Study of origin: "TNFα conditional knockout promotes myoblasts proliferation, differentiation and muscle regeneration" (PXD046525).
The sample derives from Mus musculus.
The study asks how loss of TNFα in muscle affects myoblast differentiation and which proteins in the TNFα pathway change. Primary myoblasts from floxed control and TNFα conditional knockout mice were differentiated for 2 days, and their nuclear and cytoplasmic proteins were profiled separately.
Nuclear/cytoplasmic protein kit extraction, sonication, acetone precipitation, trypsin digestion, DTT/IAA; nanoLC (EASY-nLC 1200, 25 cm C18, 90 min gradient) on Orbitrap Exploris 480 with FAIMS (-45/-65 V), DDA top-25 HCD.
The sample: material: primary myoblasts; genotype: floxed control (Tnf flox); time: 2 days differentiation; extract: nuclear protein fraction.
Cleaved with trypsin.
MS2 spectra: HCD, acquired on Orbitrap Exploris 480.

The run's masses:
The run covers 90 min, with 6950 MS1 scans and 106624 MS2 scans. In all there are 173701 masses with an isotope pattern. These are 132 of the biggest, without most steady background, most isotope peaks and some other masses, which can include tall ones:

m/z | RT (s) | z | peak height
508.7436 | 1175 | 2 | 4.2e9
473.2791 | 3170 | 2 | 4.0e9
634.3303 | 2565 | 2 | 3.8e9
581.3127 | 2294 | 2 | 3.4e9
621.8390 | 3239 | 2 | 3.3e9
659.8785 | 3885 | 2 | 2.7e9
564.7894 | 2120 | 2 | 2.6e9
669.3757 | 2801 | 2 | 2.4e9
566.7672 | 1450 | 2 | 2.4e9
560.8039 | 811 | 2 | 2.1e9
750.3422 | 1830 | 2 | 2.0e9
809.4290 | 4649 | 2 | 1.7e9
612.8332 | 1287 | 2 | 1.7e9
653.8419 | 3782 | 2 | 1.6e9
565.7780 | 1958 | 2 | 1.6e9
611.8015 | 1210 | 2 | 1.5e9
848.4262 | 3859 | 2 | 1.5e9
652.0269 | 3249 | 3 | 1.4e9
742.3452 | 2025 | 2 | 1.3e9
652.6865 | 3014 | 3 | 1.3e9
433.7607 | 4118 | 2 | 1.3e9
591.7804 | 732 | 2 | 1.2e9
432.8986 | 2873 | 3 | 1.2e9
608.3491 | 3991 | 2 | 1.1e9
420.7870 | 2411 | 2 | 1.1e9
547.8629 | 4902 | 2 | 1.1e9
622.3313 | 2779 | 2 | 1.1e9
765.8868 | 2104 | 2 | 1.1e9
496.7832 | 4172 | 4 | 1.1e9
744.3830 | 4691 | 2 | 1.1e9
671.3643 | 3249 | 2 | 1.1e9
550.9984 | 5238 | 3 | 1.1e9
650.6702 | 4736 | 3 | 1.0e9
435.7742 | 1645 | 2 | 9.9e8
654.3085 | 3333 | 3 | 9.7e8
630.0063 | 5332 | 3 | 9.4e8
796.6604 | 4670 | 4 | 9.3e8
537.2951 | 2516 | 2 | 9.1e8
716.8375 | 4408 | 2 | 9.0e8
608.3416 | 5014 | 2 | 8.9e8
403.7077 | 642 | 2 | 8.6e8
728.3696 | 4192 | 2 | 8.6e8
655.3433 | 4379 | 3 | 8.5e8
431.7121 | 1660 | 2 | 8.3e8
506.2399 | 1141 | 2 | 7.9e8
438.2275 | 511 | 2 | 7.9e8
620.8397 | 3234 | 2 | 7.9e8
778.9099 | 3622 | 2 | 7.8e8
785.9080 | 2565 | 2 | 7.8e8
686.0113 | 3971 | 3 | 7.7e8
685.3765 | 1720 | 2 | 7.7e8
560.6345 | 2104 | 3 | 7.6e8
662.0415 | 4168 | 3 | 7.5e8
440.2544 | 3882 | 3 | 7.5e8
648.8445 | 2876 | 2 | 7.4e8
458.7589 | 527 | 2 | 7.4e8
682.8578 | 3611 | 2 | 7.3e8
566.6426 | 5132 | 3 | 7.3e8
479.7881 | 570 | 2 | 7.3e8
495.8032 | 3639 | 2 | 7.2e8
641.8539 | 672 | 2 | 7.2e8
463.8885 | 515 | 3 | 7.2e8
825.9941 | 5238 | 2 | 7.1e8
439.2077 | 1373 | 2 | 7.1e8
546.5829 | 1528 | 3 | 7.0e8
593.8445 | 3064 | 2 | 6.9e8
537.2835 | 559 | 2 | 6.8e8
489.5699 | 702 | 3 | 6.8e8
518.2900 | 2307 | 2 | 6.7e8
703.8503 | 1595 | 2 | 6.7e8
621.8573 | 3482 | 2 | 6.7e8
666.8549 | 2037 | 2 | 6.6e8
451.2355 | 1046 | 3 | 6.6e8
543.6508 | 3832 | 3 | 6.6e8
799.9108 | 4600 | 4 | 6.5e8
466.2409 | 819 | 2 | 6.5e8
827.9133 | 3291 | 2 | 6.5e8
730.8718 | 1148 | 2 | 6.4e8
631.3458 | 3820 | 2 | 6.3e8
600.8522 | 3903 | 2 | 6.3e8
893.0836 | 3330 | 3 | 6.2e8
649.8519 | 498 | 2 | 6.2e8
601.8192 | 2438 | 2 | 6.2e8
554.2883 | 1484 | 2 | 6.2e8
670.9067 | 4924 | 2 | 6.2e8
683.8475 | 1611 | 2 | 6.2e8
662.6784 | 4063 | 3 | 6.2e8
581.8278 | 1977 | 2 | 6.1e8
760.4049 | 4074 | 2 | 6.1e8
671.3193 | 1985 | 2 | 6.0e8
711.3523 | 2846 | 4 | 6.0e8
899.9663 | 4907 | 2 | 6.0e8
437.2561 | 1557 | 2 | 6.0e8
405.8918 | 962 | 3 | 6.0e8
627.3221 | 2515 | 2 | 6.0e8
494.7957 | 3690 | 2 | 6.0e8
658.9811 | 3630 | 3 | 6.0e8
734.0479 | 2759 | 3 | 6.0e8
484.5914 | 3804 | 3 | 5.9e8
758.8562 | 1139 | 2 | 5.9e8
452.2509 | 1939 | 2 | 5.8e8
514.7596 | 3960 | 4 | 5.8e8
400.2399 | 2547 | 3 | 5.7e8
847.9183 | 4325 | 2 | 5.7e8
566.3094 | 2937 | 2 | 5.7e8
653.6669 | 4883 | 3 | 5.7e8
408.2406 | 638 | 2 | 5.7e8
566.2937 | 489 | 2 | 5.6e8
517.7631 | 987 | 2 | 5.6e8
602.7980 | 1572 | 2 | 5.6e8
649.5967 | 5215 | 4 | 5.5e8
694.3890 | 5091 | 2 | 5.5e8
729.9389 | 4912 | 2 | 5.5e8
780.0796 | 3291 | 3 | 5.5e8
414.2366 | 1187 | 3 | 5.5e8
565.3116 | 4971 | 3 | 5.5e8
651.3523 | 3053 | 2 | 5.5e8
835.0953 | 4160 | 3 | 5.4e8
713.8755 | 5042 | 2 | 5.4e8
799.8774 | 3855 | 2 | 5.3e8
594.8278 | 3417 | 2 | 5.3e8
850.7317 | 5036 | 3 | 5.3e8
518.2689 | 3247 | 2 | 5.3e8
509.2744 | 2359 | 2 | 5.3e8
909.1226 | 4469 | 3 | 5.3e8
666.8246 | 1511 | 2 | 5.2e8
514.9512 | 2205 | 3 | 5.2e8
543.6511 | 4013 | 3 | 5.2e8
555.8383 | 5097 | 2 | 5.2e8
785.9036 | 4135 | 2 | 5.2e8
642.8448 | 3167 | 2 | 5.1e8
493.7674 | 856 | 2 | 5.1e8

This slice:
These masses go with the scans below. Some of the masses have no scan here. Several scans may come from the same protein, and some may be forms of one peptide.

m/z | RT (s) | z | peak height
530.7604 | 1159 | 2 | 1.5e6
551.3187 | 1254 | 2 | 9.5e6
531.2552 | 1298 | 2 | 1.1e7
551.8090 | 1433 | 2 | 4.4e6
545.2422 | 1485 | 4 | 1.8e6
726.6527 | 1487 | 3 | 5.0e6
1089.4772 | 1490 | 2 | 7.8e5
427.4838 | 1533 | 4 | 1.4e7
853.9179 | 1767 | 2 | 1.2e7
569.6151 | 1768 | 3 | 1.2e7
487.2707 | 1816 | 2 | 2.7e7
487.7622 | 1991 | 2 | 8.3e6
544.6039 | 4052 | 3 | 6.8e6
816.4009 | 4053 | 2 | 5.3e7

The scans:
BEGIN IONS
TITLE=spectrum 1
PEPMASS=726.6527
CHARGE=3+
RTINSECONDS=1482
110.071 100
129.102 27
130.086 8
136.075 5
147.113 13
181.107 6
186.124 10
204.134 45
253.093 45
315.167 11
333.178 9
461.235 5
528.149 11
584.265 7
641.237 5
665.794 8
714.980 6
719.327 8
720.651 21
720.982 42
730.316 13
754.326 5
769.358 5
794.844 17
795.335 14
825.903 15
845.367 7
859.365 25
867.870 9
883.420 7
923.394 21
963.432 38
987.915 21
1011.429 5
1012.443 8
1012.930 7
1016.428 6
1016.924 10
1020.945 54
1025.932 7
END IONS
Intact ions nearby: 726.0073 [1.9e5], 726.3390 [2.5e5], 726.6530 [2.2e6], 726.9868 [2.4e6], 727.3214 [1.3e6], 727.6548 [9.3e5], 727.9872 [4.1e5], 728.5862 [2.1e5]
Sequences that fit:
- HDC[Carbamidomethyl]DLLREQYEEEQEGK, very high, 99%
From: Myosin-3 (Myh3, P13541) (or a close relative)
Fragment ions: 110.071 [immonium H], 129.102 [y1-H2O], 130.086 [y1-NH3], 136.075 [immonium Y], 147.113 [y1], 186.124 [y2-H2O], 204.134 [y2], 253.093 [b2], 315.167 [y3-H2O], 333.178 [y3], 461.235 [y4], 528.149 [b4], 584.265 [b9^2], 641.237 [b5], 665.794 [b10^2], 719.327 [y6], 720.651 [prec-H2O^3], 720.982 [prec-NH3^3], 730.316 [b11^2], 754.326 [b6], 769.358 [y12^2], 794.844 [b12^2], 825.903 [y13^2], 859.365 [b13^2], 883.420 [y14^2], 923.394 [b14^2], 963.432 [y15^2], 987.915 [b15^2], 1011.429 [y8], 1012.443 [y16-NH3^2], 1016.428 [b16^2], 1016.924 [b16^2 iso1], 1020.945 [y16^2]

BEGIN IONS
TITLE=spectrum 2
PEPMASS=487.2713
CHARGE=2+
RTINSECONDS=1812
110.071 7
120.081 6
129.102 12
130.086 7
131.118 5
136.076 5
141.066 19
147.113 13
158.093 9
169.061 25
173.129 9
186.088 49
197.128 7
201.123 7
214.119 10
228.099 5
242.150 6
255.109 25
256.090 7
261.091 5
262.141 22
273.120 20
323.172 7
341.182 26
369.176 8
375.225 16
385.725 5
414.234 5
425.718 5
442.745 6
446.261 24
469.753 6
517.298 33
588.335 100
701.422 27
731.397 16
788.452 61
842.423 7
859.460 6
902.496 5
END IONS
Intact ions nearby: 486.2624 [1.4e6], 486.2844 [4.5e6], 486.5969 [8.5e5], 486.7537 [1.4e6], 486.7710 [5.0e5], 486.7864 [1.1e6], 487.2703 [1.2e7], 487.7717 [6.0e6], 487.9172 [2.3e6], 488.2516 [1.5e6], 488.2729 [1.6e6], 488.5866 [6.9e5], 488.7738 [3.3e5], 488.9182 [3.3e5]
Sequences that fit:
- ANSLAAALDK, very high, 99%
From: Myosin-3 (Myh3, P13541)
Fragment ions: 129.102 [y1-H2O], 130.086 [y1-NH3], 147.113 [y1], 158.093 [a2], 169.061 [b2-NH3], 173.129 [SL-CO internal], 186.088 [b2], 201.123 [SL internal], 214.119 [AAA internal], 255.109 [b3-H2O], 256.090 [b3-NH3], 262.141 [y2], 273.120 [b3], 369.176 [b4-NH3], 375.225 [y3], 385.725 [y8-H2O^2], 442.745 [y9-H2O^2], 446.261 [y4], 517.298 [y5], 588.335 [y6], 701.422 [y7], 788.452 [y8], 902.496 [y9]

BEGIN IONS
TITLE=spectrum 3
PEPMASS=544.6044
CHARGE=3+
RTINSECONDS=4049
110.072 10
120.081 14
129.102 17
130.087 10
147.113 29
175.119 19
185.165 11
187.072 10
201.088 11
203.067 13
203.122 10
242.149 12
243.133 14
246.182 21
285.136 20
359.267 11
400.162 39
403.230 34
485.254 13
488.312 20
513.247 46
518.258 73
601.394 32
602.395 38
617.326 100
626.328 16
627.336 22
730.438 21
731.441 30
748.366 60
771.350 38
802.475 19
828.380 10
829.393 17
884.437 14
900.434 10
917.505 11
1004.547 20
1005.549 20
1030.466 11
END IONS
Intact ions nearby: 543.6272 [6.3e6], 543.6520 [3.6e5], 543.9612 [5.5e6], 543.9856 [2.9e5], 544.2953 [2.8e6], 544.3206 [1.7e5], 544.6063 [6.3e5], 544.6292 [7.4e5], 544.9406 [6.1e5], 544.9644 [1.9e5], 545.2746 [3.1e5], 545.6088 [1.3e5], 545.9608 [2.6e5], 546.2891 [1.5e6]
Sequences that fit:
- LQGEVEDLMVDVER, very high, 99%
From: Myosin-3 (Myh3, P13541)
Fragment ions: 175.119 [y1], 242.149 [b2], 403.230 [y3], 518.258 [y4], 617.326 [y5], 748.366 [y6], 771.350 [b7], 884.437 [b8]
Further peaks fit a co-eluting peptide: FHDIISDAEIEIVK [z=3] - 147.113 [y1], 246.182 [y2], 285.136 [b2], 359.267 [y3], 400.162 [b3], 488.312 [y4], 513.247 [b4], 601.394 [y5], 626.328 [b5], 730.438 [y6]

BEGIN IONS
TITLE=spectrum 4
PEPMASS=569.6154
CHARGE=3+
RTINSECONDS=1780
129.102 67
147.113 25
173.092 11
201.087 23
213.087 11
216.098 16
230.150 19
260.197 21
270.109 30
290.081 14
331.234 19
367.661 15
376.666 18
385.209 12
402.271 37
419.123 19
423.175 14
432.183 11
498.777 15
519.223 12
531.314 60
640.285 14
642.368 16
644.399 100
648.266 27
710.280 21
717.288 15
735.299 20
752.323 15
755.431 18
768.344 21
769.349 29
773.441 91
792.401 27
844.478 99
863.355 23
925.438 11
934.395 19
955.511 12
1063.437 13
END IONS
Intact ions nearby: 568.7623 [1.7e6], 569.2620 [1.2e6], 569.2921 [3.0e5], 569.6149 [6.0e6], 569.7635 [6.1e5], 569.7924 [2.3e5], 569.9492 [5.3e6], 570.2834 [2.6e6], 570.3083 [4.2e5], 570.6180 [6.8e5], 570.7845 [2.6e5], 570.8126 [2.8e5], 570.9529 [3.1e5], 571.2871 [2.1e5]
Sequences that fit:
- TKC[Carbamidomethyl]EESQAELEAALK, very high, 99%
From: Myosin-3 (Myh3, P13541)
Fragment ions: 129.102 [y1-H2O], 147.113 [y1], 173.092 [AE-CO internal], 201.087 [AE internal], 216.098 [SQ internal], 230.150 [b2], 260.197 [y2], 290.081 [C[Carbamidomethyl]E internal], 331.234 [y3], 385.209 [LEAA internal], 402.271 [y4], 419.123 [C[Carbamidomethyl]EE internal], 423.175 [b7-H2O^2], 432.183 [b7^2], 519.223 [b4], 531.314 [y5], 644.399 [y6], 648.266 [b5], 717.288 [b6-H2O], 735.299 [b6], 755.431 [y7-H2O], 773.441 [y7], 844.478 [y8], 863.355 [b7], 934.395 [b8], 955.511 [y9-NH3], 1063.437 [b9]

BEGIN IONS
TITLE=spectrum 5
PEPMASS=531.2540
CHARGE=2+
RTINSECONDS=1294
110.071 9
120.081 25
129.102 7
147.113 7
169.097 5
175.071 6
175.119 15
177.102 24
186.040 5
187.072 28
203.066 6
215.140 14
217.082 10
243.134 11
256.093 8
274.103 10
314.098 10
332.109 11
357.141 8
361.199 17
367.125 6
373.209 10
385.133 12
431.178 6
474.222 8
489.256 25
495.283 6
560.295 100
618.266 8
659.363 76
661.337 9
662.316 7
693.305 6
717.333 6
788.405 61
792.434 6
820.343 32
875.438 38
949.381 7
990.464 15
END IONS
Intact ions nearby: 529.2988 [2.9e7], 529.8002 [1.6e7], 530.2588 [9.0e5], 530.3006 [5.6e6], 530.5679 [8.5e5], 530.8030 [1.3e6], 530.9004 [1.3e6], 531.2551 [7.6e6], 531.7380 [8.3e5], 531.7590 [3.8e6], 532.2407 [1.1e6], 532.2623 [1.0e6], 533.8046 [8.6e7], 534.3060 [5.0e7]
Sequences that fit:
- AN[Deamidated]SEVAQWR, very high, 99%
From: Myosin-3 (Myh3, P13541) (or a close relative)
Fragment ions: 175.071 [N[Deamidated]S-CO internal], 175.119 [y1], 187.072 [b2], 203.066 [N[Deamidated]S internal], 217.082 [SE internal], 256.093 [b3-H2O], 274.103 [b3], 314.098 [N[Deamidated]SE-H2O internal], 332.109 [N[Deamidated]SE internal], 361.199 [y2], 385.133 [b4-H2O], 431.178 [N[Deamidated]SEV internal], 489.256 [y3], 560.295 [y4], 659.363 [y5], 788.405 [y6], 875.438 [y7], 990.464 [y8]

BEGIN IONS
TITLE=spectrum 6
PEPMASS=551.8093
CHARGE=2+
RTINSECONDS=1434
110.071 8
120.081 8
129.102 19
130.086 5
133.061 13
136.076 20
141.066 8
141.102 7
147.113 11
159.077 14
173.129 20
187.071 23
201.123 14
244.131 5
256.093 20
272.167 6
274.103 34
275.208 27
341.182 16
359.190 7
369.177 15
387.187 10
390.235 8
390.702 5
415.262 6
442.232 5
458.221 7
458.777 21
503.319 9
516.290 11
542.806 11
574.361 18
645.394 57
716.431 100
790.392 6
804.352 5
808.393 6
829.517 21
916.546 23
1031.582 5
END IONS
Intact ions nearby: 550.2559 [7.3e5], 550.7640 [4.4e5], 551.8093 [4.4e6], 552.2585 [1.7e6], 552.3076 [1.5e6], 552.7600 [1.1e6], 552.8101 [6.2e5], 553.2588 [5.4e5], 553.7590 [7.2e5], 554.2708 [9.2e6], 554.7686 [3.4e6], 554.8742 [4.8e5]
Sequences that fit:
- AN[Deamidated]SLAAALDKK, very high, 99%
From: Myosin-3 (Myh3, P13541)
Fragment ions: 129.102 [y1-H2O], 130.086 [y1-NH3], 147.113 [y1], 159.077 [a2], 173.129 [SL-CO internal], 187.071 [b2], 201.123 [SL internal], 244.131 [DK internal], 256.093 [b3-H2O], 274.103 [b3], 275.208 [y2], 359.190 [a4], 369.177 [b4-H2O], 387.187 [b4], 390.235 [y3], 415.262 [y8^2], 458.221 [b5], 458.777 [y9^2], 503.319 [y4], 516.290 [y10^2], 542.806 [prec-H2O^2], 574.361 [y5], 645.394 [y6], 716.431 [y7], 829.517 [y8], 916.546 [y9], 1031.582 [y10]

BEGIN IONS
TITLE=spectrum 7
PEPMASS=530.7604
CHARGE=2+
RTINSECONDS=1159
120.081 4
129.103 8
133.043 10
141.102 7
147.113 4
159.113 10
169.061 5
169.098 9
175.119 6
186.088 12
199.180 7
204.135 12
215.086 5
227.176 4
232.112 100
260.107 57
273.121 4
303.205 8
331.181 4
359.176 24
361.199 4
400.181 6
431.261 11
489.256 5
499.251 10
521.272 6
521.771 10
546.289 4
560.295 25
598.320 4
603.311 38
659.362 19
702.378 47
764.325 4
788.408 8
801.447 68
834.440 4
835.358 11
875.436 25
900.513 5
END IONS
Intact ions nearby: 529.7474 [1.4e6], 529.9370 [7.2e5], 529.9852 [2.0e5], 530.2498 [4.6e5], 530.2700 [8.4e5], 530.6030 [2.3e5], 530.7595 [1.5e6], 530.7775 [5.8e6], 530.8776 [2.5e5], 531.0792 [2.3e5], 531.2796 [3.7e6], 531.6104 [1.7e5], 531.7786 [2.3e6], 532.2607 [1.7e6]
Compared with scan 5, the neutral mass is about 0.99 Da lighter. Shared peaks include that scan's y1, y2, y3, y4, y5, y6 and y7. Shifted by that mass: that scan's b2 to 186.088, b3 to 273.121.
Sequences that fit:
- ANSEVAQWR, high, 90%
From: Myosin-3 (Myh3, P13541) (or a close relative)
Fragment ions: 169.061 [b2-NH3], 175.119 [y1], 186.088 [b2], 273.121 [b3], 361.199 [y2], 489.256 [y3], 560.295 [y4], 659.362 [y5], 788.408 [y6], 875.436 [y7]
Further peaks fit a co-eluting peptide: C[Carbamidomethyl]VVVGDGAVGK [z=2] - 147.113 [y1], 204.135 [y2], 260.107 [b2], 303.205 [y3], 359.176 [b3], 431.261 [y5], 546.289 [y6], 603.311 [y7], 702.378 [y8], 801.447 [y9], 900.513 [y10]

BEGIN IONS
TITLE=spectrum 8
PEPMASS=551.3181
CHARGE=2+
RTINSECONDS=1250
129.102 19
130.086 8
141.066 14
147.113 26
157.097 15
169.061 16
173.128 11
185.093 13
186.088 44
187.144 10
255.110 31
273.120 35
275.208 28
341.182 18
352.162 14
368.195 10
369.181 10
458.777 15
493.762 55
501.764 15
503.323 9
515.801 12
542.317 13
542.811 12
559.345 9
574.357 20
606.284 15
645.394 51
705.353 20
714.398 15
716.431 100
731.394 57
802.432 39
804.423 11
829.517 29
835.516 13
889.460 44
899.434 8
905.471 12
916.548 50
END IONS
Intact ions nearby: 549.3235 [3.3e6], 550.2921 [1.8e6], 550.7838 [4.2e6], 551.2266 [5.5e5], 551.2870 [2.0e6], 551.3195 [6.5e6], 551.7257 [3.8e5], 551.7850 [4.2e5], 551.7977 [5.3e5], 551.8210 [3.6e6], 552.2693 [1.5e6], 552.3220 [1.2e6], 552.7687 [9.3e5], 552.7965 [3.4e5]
Relative to scan 6, this peptide measures about 0.98 Da lighter. Shared peaks include scan 6's y2, y4, y5, y6, y7, y8, y9 and y9^2. Moved by the same mass, divided by the ion's charge: that scan's b2 to 186.088, b3 to 273.120, y10^2 to 515.801.
Sequences that fit:
- ANSLAAALDKK, very high, 99%
From: Myosin-3 (Myh3, P13541)
Fragment ions: 129.102 [y1-H2O], 130.086 [y1-NH3], 147.113 [y1], 169.061 [b2-NH3], 186.088 [b2], 255.110 [b3-H2O], 273.120 [b3], 275.208 [y2], 368.195 [b4-H2O], 369.181 [b4-NH3], 458.777 [y9^2], 503.323 [y4], 515.801 [y10^2], 542.317 [prec-H2O^2], 574.357 [y5], 645.394 [y6], 716.431 [y7], 829.517 [y8], 916.548 [y9]

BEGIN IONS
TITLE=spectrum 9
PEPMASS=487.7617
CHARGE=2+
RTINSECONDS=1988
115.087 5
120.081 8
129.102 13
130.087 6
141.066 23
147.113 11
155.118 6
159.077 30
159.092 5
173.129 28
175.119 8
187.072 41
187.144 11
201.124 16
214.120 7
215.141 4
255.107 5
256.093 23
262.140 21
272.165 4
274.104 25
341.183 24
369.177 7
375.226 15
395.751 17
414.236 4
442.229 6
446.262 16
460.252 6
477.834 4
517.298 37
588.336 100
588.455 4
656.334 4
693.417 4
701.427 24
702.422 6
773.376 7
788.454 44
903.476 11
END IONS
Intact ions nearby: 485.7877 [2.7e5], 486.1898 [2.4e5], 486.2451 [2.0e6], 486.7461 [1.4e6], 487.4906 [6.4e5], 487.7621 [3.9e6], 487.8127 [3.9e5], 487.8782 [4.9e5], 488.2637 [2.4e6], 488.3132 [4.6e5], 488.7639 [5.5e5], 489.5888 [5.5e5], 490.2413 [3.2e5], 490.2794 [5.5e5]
Against scan 2, this peptide measures about 0.98 Da heavier. Shared peaks include that scan's y1, y2, y3, y4, y5, y6, y7 and y8. Shifted by that mass: scan 2's b2 to 187.072, b3 to 274.104, y9 to 903.476.
Sequences that fit:
- AN[Deamidated]SLAAALDK, very high, 99%
From: Myosin-3 (Myh3, P13541)
Fragment ions: 129.102 [y1-H2O], 130.087 [y1-NH3], 147.113 [y1], 159.077 [a2], 173.129 [SL-CO internal], 187.072 [b2], 201.124 [SL internal], 214.120 [AAA internal], 256.093 [b3-H2O], 262.140 [y2], 274.104 [b3], 369.177 [b4-H2O], 375.226 [y3], 446.262 [y4], 517.298 [y5], 588.336 [y6], 701.427 [y7], 788.454 [y8], 903.476 [y9]

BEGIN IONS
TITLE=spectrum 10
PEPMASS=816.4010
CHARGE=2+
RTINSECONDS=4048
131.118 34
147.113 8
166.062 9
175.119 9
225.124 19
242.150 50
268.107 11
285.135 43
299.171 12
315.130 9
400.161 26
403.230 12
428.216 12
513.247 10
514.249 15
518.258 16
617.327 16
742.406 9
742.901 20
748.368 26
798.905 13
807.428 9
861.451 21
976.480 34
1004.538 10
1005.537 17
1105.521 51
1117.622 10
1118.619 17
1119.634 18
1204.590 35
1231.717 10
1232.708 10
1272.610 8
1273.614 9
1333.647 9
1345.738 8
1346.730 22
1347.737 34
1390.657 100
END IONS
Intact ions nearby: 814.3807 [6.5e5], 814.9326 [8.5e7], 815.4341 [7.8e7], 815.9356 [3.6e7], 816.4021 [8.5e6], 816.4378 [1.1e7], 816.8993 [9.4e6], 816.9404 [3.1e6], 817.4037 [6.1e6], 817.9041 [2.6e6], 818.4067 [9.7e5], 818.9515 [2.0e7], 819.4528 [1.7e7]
Same neutral mass as scan 3, in a different charge state and at about the same time. The peaks in common include that scan's b2, y1, y3, y4, y5 and y6.
Sequences that fit:
- LQGEVEDLMVDVER, very high, 99%
From: Myosin-3 (Myh3, P13541)
Fragment ions: 175.119 [y1], 225.124 [b2-NH3], 242.150 [b2], 299.171 [b3], 315.130 [QGE internal], 403.230 [y3], 428.216 [b4], 518.258 [y4], 617.327 [y5], 748.368 [y6], 861.451 [y7], 976.480 [y8], 1105.521 [y9], 1204.590 [y10], 1390.657 [y12]

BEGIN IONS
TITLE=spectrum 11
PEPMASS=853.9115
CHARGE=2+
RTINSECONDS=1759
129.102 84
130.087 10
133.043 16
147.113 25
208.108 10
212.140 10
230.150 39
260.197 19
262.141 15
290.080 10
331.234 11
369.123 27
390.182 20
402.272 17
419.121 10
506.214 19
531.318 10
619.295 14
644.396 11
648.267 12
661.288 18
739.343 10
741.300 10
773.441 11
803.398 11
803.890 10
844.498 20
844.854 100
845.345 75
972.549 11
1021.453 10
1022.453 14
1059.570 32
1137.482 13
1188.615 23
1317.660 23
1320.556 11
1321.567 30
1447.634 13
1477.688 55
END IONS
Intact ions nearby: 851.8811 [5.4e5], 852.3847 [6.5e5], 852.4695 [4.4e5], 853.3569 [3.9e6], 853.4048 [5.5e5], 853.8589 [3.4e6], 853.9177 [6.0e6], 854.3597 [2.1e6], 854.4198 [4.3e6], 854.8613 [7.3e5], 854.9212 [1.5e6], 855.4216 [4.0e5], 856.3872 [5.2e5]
The same neutral mass as scan 4, at another charge and at about the same time. The peaks in common include scan 4's b5, y1, y2, y3, y4, y5, y6 and y7.
Sequences that fit:
- TKC[Carbamidomethyl]EESQAELEAALK, high, 90%
From: Myosin-3 (Myh3, P13541)
Fragment ions: 129.102 [y1-H2O], 130.087 [y1-NH3], 133.043 [immonium C(cam)], 147.113 [y1], 212.140 [b2-H2O], 230.150 [b2], 260.197 [y2], 290.080 [C[Carbamidomethyl]E internal], 331.234 [y3], 390.182 [b3], 402.272 [y4], 419.121 [C[Carbamidomethyl]EE internal], 531.318 [y5], 644.396 [y6], 648.267 [b5], 739.343 [y13^2], 773.441 [y7], 803.398 [y14^2], 845.345 [b7-H2O], 1059.570 [y10], 1188.615 [y11], 1317.660 [y12], 1447.634 [b13], 1477.688 [y13]

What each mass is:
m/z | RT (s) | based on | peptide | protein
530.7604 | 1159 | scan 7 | ANSEVAQWR | Myh3 (or a close relative)
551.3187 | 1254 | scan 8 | ANSLAAALDKK | Myh3
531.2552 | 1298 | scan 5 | AN[Deamidated]SEVAQWR | Myh3 (or a close relative)
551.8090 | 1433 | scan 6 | AN[Deamidated]SLAAALDKK | Myh3
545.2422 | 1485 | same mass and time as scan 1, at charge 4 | HDC[Carbamidomethyl]DLLREQYEEEQEGK | Myh3 (or a close relative)
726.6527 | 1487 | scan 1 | HDC[Carbamidomethyl]DLLREQYEEEQEGK | Myh3 (or a close relative)
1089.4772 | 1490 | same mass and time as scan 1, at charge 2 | HDC[Carbamidomethyl]DLLREQYEEEQEGK | Myh3 (or a close relative)
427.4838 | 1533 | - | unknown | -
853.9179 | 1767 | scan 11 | TKC[Carbamidomethyl]EESQAELEAALK | Myh3
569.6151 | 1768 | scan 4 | TKC[Carbamidomethyl]EESQAELEAALK | Myh3
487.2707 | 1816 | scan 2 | ANSLAAALDK | Myh3
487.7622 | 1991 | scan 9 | AN[Deamidated]SLAAALDK | Myh3
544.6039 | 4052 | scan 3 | LQGEVEDLMVDVER | Myh3
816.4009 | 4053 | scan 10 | LQGEVEDLMVDVER | Myh3

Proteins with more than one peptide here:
- Scans 1, 2, 3, 4, 5, 6, 7, 8, 9, 10 and 11: 6 peptides of Myosin-3 (Myh3, P13541). These scans cover residues 1339-1355, 1365-1373, 1422-1446 and 1459-1473 of its 1940 residues. 2 of the peptides could also come from a close relative.